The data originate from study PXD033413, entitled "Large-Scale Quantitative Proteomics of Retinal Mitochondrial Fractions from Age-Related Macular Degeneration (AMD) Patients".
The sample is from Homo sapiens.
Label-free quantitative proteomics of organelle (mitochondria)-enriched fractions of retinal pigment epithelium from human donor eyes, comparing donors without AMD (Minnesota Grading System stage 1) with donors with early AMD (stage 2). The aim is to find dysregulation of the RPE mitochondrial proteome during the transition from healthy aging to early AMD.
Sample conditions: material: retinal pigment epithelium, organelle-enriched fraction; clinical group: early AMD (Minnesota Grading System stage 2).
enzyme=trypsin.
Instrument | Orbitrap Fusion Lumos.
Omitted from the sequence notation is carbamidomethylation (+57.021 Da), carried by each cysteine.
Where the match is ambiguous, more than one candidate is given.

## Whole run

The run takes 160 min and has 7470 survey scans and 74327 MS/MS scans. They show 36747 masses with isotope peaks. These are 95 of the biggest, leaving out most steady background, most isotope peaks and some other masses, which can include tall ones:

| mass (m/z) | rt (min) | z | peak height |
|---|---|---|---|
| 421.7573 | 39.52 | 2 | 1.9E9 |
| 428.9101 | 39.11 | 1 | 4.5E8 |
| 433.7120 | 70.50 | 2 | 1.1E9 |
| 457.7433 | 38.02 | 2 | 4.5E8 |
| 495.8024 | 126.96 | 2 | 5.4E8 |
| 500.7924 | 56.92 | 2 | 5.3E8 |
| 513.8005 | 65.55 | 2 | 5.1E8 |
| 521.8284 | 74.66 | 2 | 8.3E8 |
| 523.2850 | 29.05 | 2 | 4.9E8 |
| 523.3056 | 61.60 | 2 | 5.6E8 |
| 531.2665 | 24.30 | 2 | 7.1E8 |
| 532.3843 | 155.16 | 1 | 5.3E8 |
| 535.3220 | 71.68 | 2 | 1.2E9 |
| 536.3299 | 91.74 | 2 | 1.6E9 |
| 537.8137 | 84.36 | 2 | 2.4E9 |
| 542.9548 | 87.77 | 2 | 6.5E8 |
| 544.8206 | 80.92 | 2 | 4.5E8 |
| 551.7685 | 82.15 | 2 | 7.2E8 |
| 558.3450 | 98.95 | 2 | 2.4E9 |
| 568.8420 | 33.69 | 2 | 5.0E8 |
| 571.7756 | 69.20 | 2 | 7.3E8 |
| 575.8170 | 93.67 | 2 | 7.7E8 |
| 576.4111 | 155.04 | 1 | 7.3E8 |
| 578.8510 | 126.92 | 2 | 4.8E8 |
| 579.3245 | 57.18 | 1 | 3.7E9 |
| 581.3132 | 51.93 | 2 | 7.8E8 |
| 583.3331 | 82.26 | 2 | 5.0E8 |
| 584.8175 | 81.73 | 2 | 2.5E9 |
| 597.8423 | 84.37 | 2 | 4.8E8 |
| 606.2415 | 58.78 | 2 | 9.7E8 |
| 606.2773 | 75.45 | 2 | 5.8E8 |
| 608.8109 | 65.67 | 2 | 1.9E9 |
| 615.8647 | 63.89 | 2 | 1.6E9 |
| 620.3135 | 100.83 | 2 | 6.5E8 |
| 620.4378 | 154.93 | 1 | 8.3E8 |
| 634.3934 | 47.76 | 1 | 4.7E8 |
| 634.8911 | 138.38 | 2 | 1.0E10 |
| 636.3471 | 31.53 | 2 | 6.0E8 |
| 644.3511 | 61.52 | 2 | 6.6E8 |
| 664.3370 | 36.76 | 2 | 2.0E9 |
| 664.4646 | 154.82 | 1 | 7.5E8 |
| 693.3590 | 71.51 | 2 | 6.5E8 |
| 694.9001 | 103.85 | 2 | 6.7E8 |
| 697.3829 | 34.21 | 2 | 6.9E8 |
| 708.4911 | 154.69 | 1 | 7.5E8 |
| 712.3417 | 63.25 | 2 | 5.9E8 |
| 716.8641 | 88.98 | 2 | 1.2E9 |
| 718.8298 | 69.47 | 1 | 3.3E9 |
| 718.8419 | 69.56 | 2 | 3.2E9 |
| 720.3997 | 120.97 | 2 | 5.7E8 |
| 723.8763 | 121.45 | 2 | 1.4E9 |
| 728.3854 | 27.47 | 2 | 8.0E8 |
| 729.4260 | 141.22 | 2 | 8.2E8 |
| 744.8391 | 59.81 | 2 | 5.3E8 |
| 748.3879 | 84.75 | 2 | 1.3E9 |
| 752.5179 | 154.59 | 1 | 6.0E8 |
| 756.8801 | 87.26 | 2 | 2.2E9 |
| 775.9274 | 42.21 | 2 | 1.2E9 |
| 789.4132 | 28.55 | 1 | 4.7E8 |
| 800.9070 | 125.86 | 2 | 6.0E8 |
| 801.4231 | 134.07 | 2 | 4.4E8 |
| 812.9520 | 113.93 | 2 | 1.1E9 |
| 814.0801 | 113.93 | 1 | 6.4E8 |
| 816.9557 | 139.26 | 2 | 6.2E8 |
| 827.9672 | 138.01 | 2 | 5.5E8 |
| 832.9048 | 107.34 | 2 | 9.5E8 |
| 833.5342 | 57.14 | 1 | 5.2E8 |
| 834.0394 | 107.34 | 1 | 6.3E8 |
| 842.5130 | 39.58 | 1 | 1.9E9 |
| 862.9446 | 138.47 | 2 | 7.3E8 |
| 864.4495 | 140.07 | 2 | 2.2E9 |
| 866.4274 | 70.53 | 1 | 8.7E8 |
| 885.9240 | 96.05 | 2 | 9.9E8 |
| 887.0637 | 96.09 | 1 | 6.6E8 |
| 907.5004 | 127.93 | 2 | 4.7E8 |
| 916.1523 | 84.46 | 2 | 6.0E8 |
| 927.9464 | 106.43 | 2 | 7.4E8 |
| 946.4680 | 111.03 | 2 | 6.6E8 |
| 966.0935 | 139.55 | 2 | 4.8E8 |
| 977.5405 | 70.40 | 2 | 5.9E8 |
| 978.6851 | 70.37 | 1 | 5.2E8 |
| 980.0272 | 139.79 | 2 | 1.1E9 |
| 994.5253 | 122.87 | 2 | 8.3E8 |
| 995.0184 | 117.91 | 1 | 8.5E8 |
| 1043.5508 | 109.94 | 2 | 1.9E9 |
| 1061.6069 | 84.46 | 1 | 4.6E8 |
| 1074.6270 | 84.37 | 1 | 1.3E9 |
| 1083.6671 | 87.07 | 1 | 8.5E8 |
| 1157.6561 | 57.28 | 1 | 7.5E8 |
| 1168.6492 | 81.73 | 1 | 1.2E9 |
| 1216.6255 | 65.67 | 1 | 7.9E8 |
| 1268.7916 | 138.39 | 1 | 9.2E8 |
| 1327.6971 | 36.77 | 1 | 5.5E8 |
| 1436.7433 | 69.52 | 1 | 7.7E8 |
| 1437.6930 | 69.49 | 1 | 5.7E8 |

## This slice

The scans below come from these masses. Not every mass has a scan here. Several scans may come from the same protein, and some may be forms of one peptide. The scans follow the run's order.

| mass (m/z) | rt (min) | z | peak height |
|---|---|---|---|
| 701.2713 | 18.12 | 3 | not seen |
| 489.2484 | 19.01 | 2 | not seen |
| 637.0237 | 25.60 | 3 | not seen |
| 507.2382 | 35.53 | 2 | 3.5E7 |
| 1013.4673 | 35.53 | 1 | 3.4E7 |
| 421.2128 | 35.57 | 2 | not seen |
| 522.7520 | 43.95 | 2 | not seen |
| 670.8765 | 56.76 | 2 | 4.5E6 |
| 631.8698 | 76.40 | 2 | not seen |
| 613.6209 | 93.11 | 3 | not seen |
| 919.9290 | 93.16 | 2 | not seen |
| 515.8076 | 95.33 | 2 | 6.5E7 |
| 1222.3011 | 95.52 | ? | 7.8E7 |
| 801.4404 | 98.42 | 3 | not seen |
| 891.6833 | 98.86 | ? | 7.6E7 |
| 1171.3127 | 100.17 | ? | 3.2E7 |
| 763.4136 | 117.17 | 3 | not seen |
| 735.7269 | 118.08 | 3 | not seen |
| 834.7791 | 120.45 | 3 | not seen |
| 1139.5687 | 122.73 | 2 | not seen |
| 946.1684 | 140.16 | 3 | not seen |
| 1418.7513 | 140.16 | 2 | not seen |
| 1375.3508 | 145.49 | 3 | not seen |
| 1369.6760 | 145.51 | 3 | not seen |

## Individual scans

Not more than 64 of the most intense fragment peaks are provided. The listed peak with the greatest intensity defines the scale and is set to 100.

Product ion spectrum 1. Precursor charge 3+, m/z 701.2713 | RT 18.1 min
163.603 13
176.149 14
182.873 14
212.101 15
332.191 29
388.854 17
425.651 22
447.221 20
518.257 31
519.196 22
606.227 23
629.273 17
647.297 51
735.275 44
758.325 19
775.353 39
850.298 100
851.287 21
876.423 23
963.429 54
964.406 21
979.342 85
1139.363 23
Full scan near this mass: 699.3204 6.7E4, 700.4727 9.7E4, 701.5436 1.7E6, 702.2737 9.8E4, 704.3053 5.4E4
Hits: {"CRSDSEDECSTQEADGQK": "99%"}
Peak annotations:
332.191 → y3
425.651 → b7^2
447.221 → y4
518.257 → y5
519.196 → b4
606.227 → b5
647.297 → y6
735.275 → b6
758.325 → y7-NH3
775.353 → y7
850.298 → b7
963.429 → y9
979.342 → b8
1139.363 → b9

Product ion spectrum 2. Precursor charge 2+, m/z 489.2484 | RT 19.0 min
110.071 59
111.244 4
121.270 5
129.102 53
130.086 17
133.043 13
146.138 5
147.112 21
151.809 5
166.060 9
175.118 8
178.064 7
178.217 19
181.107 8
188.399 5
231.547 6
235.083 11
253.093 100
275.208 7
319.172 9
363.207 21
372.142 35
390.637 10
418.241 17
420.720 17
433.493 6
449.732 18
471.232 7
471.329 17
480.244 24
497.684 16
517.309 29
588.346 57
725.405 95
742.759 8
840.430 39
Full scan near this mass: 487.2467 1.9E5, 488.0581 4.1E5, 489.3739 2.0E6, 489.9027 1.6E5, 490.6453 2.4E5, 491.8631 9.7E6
Hits: {"HDHAVVSGR": "99%"}
Peak annotations:
110.071 → Imm-H
175.118 → y1
235.083 → b2-H2O
253.093 → b2
319.172 → y3
363.207 → y7^2
372.142 → b3-H2O
418.241 → y4
420.720 → y8^2
480.244 → parent-H2O^2
517.309 → y5
588.346 → y6
725.405 → y7
840.430 → y8

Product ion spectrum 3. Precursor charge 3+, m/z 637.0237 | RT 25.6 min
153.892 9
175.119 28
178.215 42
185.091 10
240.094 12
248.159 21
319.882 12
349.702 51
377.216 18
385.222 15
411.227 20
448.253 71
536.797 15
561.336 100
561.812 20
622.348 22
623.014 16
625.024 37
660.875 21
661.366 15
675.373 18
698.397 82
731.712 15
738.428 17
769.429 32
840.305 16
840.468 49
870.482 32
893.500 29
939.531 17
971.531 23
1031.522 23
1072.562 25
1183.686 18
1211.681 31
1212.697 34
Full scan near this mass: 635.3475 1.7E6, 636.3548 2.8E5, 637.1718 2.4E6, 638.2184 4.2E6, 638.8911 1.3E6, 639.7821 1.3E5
Hits: {"TKPRPSAVTTTAHLATTR": "99%"}
Peak annotations:
175.119 → y1
185.091 → internal PS
349.702 → y6^2
377.216 → y3
385.222 → y7^2
448.253 → y4
536.797 → y10^2
561.336 → y5
561.812 → b11-H2O^2
698.397 → y6
738.428 → b7
769.429 → y7
840.468 → y16^2
870.482 → y8
971.531 → y9
1183.686 → a12
1211.681 → b12

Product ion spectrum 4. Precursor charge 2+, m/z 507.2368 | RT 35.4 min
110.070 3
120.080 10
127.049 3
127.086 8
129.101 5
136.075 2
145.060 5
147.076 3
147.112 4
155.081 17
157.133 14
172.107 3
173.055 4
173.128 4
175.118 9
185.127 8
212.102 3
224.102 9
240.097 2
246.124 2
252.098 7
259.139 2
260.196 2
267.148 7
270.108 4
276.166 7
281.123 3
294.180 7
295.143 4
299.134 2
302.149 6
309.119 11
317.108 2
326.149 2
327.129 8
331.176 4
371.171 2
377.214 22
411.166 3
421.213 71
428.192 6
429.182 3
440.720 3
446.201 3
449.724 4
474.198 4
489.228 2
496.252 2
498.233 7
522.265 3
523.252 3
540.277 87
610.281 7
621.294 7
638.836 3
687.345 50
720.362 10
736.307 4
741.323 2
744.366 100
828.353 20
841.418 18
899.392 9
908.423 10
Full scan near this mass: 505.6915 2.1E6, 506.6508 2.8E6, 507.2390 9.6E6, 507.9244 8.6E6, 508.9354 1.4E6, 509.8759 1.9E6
Hits: {"DGPGFYTTR": "99%"}
Peak annotations:
120.080 → Imm-F
127.086 → internal GP-CO
136.075 → Imm-Y
145.060 → a2
155.081 → internal GP
173.055 → b2
175.118 → y1
212.102 → internal GPG
252.098 → b3-H2O
259.139 → y2-NH3
270.108 → b3
276.166 → y2
299.134 → a4
302.149 → internal PGF
309.119 → b4-H2O
327.129 → b4
377.214 → y3
421.213 → y7^2
440.720 → y8-H2O^2
446.201 → a5
449.724 → y8^2
474.198 → b5
498.233 → parent-H2O^2
522.265 → y4-H2O
523.252 → y4-NH3
540.277 → y4
687.345 → y5
744.366 → y6
841.418 → y7

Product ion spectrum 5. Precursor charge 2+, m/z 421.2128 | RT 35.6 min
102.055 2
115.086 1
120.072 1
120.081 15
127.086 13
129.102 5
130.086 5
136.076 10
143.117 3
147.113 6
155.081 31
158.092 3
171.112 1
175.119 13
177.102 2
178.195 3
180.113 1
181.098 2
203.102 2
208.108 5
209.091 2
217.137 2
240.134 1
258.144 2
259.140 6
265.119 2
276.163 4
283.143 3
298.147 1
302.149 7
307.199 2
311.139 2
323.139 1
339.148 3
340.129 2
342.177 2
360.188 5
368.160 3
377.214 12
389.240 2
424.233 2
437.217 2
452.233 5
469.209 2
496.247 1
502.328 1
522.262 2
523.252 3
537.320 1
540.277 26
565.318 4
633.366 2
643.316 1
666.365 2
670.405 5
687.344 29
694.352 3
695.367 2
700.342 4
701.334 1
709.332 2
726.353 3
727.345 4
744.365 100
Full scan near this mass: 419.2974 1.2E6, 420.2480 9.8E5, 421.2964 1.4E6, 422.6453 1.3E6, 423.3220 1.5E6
Relative to scan 4, the neutral mass is about 172.05 Da lighter. The peaks in common include scan 4's y1, y2, y3, y4, y5 and y6. Moved by the same mass: scan 4's b4 to 155.081 (b2 here), b5 to 302.149 (b3 here).
Hits: {"PGFYTTR": "99%"}
Peak annotations:
120.081 → Imm-F
127.086 → a2
136.076 → Imm-Y
155.081 → b2
158.092 → y1-NH3
175.119 → y1
203.102 → internal TT
259.140 → y2-NH3
265.119 → internal YT
276.163 → y2
283.143 → internal FY-CO
302.149 → b3
311.139 → internal FY
360.188 → y3-NH3
368.160 → internal GFY
377.214 → y3
469.209 → internal GFYT
522.262 → y4-H2O
523.252 → y4-NH3
540.277 → y4
687.344 → y5
726.353 → y6-H2O
727.345 → y6-NH3
744.365 → y6

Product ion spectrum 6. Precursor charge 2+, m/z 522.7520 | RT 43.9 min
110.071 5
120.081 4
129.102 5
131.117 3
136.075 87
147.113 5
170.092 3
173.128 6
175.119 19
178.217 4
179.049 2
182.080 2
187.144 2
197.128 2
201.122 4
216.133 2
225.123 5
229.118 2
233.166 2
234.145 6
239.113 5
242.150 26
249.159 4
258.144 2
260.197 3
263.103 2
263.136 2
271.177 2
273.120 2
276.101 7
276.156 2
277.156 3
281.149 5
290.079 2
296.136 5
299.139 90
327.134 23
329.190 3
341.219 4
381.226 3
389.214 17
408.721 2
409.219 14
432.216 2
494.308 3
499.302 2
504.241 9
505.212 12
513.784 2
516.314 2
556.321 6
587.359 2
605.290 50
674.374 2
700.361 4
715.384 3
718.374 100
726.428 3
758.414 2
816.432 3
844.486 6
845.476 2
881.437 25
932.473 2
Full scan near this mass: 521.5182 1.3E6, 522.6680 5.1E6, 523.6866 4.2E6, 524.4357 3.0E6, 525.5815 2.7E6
Hits: {"YYLTDVDR": "99%"}
Peak annotations:
136.075 → Imm-Y
175.119 → y1
249.159 → internal YL-CO
273.120 → y2-NH3
277.156 → internal YL
299.139 → a2
327.134 → b2
389.214 → y3
432.216 → y7-H2O^2
504.241 → y4
605.290 → y5
700.361 → y6-H2O
718.374 → y6
881.437 → y7

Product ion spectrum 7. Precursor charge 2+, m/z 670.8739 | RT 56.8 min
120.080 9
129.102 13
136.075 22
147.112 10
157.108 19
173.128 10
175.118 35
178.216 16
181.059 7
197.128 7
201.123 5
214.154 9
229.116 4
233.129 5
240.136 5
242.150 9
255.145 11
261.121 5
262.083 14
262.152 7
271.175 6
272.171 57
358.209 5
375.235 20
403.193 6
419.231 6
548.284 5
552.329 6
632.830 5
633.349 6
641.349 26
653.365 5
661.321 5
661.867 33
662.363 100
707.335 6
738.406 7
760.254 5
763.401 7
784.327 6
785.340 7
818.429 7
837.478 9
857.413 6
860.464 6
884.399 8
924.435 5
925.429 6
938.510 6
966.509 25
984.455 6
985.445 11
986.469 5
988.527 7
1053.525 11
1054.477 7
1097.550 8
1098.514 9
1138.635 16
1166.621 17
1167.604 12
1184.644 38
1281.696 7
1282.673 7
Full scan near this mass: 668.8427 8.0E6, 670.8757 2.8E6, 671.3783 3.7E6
Hits: {"RPVQAWVESLR": "99%"}
Peak annotations:
157.108 → y1-H2O
173.128 → internal SL-CO
175.118 → y1
197.128 → internal PV
201.123 → internal SL
271.175 → y2-NH3
358.209 → y3-NH3
375.235 → y3
552.329 → b5
661.867 → parent-H2O^2
662.363 → parent-NH3^2
738.406 → b6
837.478 → b7
860.464 → y7
966.509 → b8
988.527 → y8
1138.635 → a10
1166.621 → b10
1167.604 → y10-NH3
1184.644 → y10

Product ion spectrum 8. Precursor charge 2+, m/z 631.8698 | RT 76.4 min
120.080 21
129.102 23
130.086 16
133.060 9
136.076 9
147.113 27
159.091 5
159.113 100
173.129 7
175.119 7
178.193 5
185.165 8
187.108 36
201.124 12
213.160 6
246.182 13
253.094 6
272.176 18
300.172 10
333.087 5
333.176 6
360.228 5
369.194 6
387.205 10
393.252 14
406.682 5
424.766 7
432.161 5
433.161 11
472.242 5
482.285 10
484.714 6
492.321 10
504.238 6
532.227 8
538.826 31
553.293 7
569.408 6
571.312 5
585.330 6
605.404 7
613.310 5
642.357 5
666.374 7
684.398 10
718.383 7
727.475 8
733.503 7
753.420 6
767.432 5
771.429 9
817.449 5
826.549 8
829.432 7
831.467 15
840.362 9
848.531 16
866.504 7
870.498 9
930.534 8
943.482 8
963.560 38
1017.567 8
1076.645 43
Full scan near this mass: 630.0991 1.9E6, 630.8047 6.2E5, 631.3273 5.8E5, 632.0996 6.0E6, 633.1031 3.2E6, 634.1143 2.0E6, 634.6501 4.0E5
Hits: {"SVLDDKLVFVK": "99%"}
Peak annotations:
120.080 → Imm-F
129.102 → y1-H2O
130.086 → y1-NH3
147.113 → y1
159.113 → a2
185.165 → internal VL-CO
187.108 → b2
213.160 → internal VL
246.182 → y2
360.228 → internal LVF
393.252 → y3
424.766 → y7^2
472.242 → internal LDDK
482.285 → y8^2
492.321 → y4
538.826 → y9^2
605.404 → y5
733.503 → y6
753.420 → b7-H2O
771.429 → b7
848.531 → y7
870.498 → b8
963.560 → y8
1017.567 → b9
1076.645 → y9

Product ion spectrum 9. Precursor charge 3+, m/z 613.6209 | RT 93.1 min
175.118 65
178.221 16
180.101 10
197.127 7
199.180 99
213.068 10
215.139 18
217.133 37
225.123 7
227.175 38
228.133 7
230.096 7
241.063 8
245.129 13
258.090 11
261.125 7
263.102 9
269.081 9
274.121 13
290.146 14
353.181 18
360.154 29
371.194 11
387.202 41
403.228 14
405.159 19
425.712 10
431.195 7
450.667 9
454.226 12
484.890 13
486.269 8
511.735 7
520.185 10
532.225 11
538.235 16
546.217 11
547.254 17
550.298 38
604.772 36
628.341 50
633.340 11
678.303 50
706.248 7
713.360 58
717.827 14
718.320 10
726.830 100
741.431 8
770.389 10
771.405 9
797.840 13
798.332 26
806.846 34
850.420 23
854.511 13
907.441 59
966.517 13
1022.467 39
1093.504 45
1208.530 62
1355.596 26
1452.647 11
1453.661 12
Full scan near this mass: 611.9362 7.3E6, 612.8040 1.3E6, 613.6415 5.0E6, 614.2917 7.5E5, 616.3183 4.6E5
Hits: {"ILCPFDADGHYFIDR": "99%"}
Peak annotations:
175.118 → y1
199.180 → a2
217.133 → internal PF-CO
227.175 → b2
230.096 → internal CP-CO
245.129 → internal PF
258.090 → internal CP
263.102 → internal FD
274.121 → internal LC
290.146 → y2
360.154 → internal PFD
387.202 → b3
403.228 → y3
405.159 → internal CPF
425.712 → y6^2
431.195 → internal PFDA
454.226 → y7^2
484.890 → y12^3
511.735 → y8^2
520.185 → internal CPFD
538.235 → y13^3
546.217 → internal PFDAD
547.254 → y9^2
550.298 → y4
604.772 → y10^2
678.303 → y11^2
713.360 → y5
717.827 → y12-H2O^2
718.320 → y12-NH3^2
726.830 → y12^2
797.840 → y13-H2O^2
798.332 → y13-NH3^2
806.846 → y13^2
850.420 → y6
907.441 → y7
1022.467 → y8
1093.504 → y9
1208.530 → y10
1355.596 → y11
1452.647 → y12
1453.661 → y12 iso1

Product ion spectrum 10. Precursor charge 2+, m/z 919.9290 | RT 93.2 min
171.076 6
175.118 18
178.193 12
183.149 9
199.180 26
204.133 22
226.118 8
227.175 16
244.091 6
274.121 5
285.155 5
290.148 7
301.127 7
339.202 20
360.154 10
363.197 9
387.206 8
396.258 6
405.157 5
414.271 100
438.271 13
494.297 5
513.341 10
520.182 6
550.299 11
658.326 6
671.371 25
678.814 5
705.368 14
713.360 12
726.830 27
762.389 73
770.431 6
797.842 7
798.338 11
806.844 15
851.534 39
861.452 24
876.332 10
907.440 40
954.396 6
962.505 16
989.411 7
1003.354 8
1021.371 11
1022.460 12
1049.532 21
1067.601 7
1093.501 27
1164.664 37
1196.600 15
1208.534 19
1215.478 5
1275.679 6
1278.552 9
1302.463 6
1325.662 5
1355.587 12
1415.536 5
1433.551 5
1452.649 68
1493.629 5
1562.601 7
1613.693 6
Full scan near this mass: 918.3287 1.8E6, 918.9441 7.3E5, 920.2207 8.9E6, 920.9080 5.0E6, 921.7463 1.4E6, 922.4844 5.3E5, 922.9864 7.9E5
The same neutral mass as scan 9, at another charge and at about the same time. The peaks in common include that scan's y7, y8, y9, y10, y11, y12, y12^2 and y13^2.
Hits: {"ILCPFDADGHYFIDR": "99%"}
Peak annotations:
175.118 → y1
199.180 → a2
227.175 → b2
244.091 → internal ADG
290.148 → y2
360.154 → internal PFD
387.206 → b3
405.157 → internal CPF
520.182 → internal CPFD
550.299 → y4
713.360 → y5
726.830 → y12^2
797.842 → y13-H2O^2
798.338 → y13-NH3^2
806.844 → y13^2
907.440 → y7
1022.460 → y8
1093.501 → y9
1208.534 → y10
1355.587 → y11
1452.649 → y12
Looks chimeric with: ESGYCTGHEPDSLEFSTVGGWVSTR, 3+, precursor 920.07. Ions: y3 363.197, y6 705.368, y7 762.389, y8 861.452, y9 962.505, b9 1021.371, y10 1049.532, y11 1196.600, b13 1433.551, b14 1562.601

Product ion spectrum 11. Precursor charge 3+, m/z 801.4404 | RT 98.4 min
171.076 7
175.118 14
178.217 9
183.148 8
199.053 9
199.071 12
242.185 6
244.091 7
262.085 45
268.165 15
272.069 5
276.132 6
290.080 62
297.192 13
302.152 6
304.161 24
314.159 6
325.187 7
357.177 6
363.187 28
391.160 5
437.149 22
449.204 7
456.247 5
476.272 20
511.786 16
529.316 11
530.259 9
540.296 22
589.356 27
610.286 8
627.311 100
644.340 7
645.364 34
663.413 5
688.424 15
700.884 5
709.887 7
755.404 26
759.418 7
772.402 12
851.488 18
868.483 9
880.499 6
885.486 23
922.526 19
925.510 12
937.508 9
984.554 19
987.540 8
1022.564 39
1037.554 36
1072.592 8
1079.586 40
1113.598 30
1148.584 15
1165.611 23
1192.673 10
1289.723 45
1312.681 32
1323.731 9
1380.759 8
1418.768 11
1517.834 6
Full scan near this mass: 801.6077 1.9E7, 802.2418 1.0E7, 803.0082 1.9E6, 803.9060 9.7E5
Hits: {"KMGLVDQLVEPLGPGLKPPEER": "99%"}
Peak annotations:
175.118 → y1
242.185 → internal LK
244.091 → internal DQ
268.165 → internal PLG
302.152 → internal MGL
304.161 → y2
314.159 → y5^2
325.187 → internal LGPG
357.177 → internal DQL
456.247 → internal LVDQ
511.786 → y9^2
529.316 → b5
530.259 → y4
540.296 → y10^2
610.286 → y5-NH3
627.311 → y5
644.340 → b6
645.364 → y12^2
700.884 → y13-H2O^2
709.887 → y13^2
755.404 → y6
759.418 → y14^2
772.402 → b7
868.483 → y7
885.486 → b8
925.510 → y8
937.508 → y17^2
984.554 → b9
1022.564 → y9
1079.586 → y10
1113.598 → b10
1192.673 → y11
1289.723 → y12
1323.731 → b12
1380.759 → b13
1418.768 → y13
1517.834 → y14
Looks chimeric with: CEFQDAYVLLSEK, 2+, precursor 801.38. Ions: b2 290.080, y3 363.187, b3 437.149, y4 476.272, y5 589.356, y6 688.424, y7 851.488, y8 922.526, y9 1037.554, y10 1165.611, y11 1312.681

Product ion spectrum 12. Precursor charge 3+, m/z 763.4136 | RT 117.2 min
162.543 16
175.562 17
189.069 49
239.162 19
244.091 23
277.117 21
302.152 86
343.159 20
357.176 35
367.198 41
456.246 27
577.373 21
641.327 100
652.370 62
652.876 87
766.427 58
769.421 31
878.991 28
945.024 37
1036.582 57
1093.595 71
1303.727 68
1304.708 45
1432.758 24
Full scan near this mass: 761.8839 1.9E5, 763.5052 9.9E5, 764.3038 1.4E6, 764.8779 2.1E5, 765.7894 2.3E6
Hits: {"MGLVDQLVEPLGPGLKPPE(me)ER": "15%", "MGLVDQLVEPLGPGLKPPEE(me)R": "15%"}
Localization is not certain.
Peak annotations for the leading candidate:
189.069 → b2
244.091 → internal DQ
302.152 → b3
343.159 → internal VDQ
357.176 → internal DQL
456.246 → internal LVDQ
641.327 → y5
652.370 → y12^2
652.876 → y12^2 iso1
766.427 → y14^2
769.421 → y6
1036.582 → y9
1093.595 → y10
1303.727 → y12
1432.758 → y13

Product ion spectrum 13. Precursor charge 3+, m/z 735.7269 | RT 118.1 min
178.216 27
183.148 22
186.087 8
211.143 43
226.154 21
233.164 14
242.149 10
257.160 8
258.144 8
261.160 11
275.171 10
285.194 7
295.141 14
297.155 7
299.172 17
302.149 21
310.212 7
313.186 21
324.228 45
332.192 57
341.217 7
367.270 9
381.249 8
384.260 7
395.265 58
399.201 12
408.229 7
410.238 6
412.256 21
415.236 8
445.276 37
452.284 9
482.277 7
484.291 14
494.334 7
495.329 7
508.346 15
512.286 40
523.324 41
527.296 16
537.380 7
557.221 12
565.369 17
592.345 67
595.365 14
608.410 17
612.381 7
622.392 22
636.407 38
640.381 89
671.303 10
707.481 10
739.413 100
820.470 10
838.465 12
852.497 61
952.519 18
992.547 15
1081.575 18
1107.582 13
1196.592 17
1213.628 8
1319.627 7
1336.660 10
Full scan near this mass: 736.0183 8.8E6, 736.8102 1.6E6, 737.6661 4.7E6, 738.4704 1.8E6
Hits: {"KPPGFLPTNEDRLFFLGQK with an M+1 precursor": "55%", "KPPGFLPTN(deam)EDRLFFLGQK": "35%"}
Deamidation and a 13C precursor both add about 1 Da.
Peak annotations for the leading candidate:
183.148 → internal LP-CO
186.087 → internal GQ
211.143 → internal LP
226.154 → b2
233.164 → internal FL-CO
257.160 → y2-H2O
258.144 → y2-NH3
261.160 → internal FL
275.171 → y2
295.141 → internal FF
299.172 → internal LGQ
302.149 → internal PGF
332.192 → y3
399.201 → internal PPGF
408.229 → internal LFF
415.236 → internal PGFL
445.276 → y4
512.286 → internal PPGFL
527.296 → b5
557.221 → internal PTNED
592.345 → y5
612.381 → a6
640.381 → b6
739.413 → y6
820.470 → b8-H2O
852.497 → y7
952.519 → b9
1081.575 → b10
1196.592 → b11

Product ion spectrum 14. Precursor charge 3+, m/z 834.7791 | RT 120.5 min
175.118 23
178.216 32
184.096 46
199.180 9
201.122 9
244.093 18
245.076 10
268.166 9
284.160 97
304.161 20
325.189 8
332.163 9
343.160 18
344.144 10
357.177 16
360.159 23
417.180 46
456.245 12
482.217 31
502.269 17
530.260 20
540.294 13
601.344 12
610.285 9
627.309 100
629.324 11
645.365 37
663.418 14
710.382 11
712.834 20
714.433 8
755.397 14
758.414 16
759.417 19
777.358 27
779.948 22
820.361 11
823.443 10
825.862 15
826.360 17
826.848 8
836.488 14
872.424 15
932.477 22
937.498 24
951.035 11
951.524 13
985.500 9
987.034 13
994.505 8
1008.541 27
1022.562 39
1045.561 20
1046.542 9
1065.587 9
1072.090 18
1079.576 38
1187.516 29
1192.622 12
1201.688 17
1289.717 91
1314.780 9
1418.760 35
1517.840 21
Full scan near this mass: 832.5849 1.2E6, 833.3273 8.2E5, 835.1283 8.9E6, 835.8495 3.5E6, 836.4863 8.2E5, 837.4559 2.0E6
Against scan 11, the neutral mass is about 100.02 Da heavier. The peaks in common include that scan's y10, y10^2, y12, y12^2, y13, y14, y14^2 and y17^2. Shifted by that mass: that scan's b5 to 629.324, b7 to 872.424, b8 to 985.500.
Hits: {"K(succ)MGLVDQLVEPLGPGLKPPEER": "90%"}
Peak annotations:
175.118 → y1
201.122 → a1
244.093 → internal DQ
268.166 → internal PLG
304.161 → y2
325.189 → internal LGPG
332.163 → a2
343.160 → internal VDQ
357.177 → internal DQL
360.159 → b2
417.180 → b3
456.245 → internal LVDQ
502.269 → a4
530.260 → b4
540.294 → y10^2
610.285 → y5-NH3
627.309 → y5
629.324 → b5
645.365 → y12^2
755.397 → y6
759.417 → y14^2
872.424 → b7
937.498 → y17^2
985.500 → b8
987.034 → b18^2
1022.562 → y9
1072.090 → y20^2
1079.576 → y10
1289.717 → y12
1418.760 → y13
1517.840 → y14

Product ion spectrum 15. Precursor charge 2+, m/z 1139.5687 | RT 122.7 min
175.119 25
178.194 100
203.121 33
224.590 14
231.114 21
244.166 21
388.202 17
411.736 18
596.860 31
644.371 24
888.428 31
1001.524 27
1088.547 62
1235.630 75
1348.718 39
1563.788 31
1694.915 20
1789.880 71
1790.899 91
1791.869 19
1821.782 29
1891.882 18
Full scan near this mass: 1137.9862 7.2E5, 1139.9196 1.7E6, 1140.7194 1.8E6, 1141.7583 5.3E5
Hits: {"VMRTPESQ(deam)LFSIEDIQEVR": "70%", "VMRTPESQLFSIEDIQEVR with an M+1 precursor": "20%"}
Deamidation and a 13C precursor both add about 1 Da.
Peak annotations for the leading candidate:
175.119 → y1
203.121 → a2
231.114 → b2
644.371 → y5
888.428 → y7
1001.524 → y8
1088.547 → y9
1235.630 → y10
1348.718 → y11
1790.899 → y15

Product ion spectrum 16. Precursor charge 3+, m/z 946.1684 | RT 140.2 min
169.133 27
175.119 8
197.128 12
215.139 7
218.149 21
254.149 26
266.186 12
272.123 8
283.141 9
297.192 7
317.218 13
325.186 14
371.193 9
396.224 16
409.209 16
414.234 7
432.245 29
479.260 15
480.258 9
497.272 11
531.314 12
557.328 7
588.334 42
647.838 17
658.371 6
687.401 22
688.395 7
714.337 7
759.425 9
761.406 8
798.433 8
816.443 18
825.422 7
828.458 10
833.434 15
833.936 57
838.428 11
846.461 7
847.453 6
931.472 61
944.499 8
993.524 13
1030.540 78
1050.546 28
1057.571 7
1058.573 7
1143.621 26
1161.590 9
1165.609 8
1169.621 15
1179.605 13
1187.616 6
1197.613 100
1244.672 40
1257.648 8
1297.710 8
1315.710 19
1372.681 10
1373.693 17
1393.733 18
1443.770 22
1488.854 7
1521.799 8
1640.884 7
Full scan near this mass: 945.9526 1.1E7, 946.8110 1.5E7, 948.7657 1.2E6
Hits: {"KLDSLTTSFGFPVGAATLVDEVGVDVAK": "99%"}
Peak annotations:
169.133 → internal PV-CO
197.128 → internal PV
215.139 → internal LT
218.149 → y2
254.149 → internal PVG
272.123 → internal GVD
317.218 → y3
325.186 → internal PVGA
371.193 → internal VGVD
396.224 → internal PVGAA
414.234 → y4-H2O
432.245 → y4
497.272 → internal PVGAAT
531.314 → y5
557.328 → b5
588.334 → y6
647.838 → b12^2
658.371 → b6
687.401 → y7
759.425 → b7
761.406 → b15^2
798.433 → y8-H2O
816.443 → y8
846.461 → b8
931.472 → y9
993.524 → b9
1030.540 → y10
1050.546 → b10
1143.621 → y11
1169.621 → a11
1179.605 → b11-H2O
1197.613 → b11
1244.672 → y12
1297.710 → y13-H2O
1315.710 → y13
1393.733 → b13
1443.770 → y15
1521.799 → b15

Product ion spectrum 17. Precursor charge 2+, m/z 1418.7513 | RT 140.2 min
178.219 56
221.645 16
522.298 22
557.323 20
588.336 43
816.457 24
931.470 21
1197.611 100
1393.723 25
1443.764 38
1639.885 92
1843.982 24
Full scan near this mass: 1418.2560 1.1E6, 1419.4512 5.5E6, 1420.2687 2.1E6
Same neutral mass as scan 16, at another charge and at about the same time. The peaks in common include scan 16's b5, b11, b13, y6, y8, y9 and y15.
Hits: {"KLDSLTTSFGFPVGAATLVDEVGVDVAK": "90%"}
Peak annotations:
557.323 → b5
588.336 → y6
816.457 → y8
931.470 → y9
1197.611 → b11
1393.723 → b13
1443.764 → y15
1639.885 → y17
1843.982 → y19

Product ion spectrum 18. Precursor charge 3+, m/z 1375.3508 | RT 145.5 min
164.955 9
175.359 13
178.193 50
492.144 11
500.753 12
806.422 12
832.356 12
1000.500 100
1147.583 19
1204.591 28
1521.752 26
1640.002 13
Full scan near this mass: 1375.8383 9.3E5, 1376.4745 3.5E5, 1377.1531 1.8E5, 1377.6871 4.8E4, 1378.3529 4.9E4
Hits: {"FVNEAVM(ox)CLQEGILATPAEGDIGAVFGLGFPPCLGGPFR with an M+1 precursor": "50%"}
Peak annotations:
500.753 → y9^2
1000.500 → y9
1204.591 → y11
1521.752 → y14

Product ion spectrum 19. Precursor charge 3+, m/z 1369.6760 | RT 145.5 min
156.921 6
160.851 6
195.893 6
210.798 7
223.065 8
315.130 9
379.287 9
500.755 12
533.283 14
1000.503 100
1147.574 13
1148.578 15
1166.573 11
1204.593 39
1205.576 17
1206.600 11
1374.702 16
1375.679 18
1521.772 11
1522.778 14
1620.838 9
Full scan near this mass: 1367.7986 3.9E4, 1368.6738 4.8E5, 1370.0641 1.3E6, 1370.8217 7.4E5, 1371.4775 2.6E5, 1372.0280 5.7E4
Hits: {"FVNEAVMCLQEGILATPAEGDIGAVFGLGFPPCLGGPFR": "60%"}
Peak annotations:
315.130 → internal NEA
500.755 → y9^2
533.283 → y5
1000.503 → y9
1147.574 → y10
1148.578 → y10 iso1
1204.593 → y11
1374.702 → y13
1521.772 → y14
1522.778 → y14 iso1
1620.838 → y15

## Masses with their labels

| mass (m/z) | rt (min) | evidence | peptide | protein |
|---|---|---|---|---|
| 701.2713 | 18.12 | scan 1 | CRSDSEDECSTQEADGQK | PI4KA (or a close relative) |
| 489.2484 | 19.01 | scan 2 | HDHAVVSGR | AIFM1 |
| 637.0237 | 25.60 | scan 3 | TKPRPSAVTTTAHLATTR | TREX1 |
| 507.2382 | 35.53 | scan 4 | DGPGFYTTR | HADHA |
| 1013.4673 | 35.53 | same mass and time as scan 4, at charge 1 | DGPGFYTTR | HADHA |
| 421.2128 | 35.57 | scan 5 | PGFYTTR | HADHA |
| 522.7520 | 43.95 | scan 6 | YYLTDVDR | GNA11 |
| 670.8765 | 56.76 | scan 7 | RPVQAWVESLR | MRPL4 |
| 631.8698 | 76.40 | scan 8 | SVLDDKLVFVK | ANO6 |
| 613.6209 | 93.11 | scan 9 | ILCPFDADGHYFIDR | KCTD4 |
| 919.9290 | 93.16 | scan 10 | ILCPFDADGHYFIDR | KCTD4 |
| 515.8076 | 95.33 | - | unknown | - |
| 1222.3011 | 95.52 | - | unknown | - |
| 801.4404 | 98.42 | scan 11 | KMGLVDQLVEPLGPGLKPPEER | HADHA |
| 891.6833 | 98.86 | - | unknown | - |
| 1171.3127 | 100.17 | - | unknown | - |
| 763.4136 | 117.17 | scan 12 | MGLVDQLVEPLGPGLKPPE(me)ER (only a guess) | HADHA, if the peptide is right |
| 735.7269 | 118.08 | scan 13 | KPPGFLPTNEDRLFFLGQK with an M+1 precursor (uncertain) | SLC5A5 |
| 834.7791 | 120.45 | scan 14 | K(succ)MGLVDQLVEPLGPGLKPPEER | HADHA |
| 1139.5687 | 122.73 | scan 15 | VMRTPESQ(deam)LFSIEDIQEVR (uncertain) | PLCD1 |
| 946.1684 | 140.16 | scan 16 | KLDSLTTSFGFPVGAATLVDEVGVDVAK | HADHA |
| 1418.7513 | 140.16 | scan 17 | KLDSLTTSFGFPVGAATLVDEVGVDVAK | HADHA |
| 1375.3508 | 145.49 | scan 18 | FVNEAVM(ox)CLQEGILATPAEGDIGAVFGLGFPPCLGGPFR with an M+1 precursor (uncertain) | HADHA, if the peptide is right |
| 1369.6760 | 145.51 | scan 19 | FVNEAVMCLQEGILATPAEGDIGAVFGLGFPPCLGGPFR (uncertain) | HADHA, if the peptide is right |

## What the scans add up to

- Scans 4, 5, 11, 14, 16 and 17: 4 peptides of Trifunctional enzyme subunit alpha, mitochondrial (HADHA, P40939). These scans cover residues 214-235, 541-549 and 570-597 of its 763 residues. Scans 12, 18 and 19 may belong here too.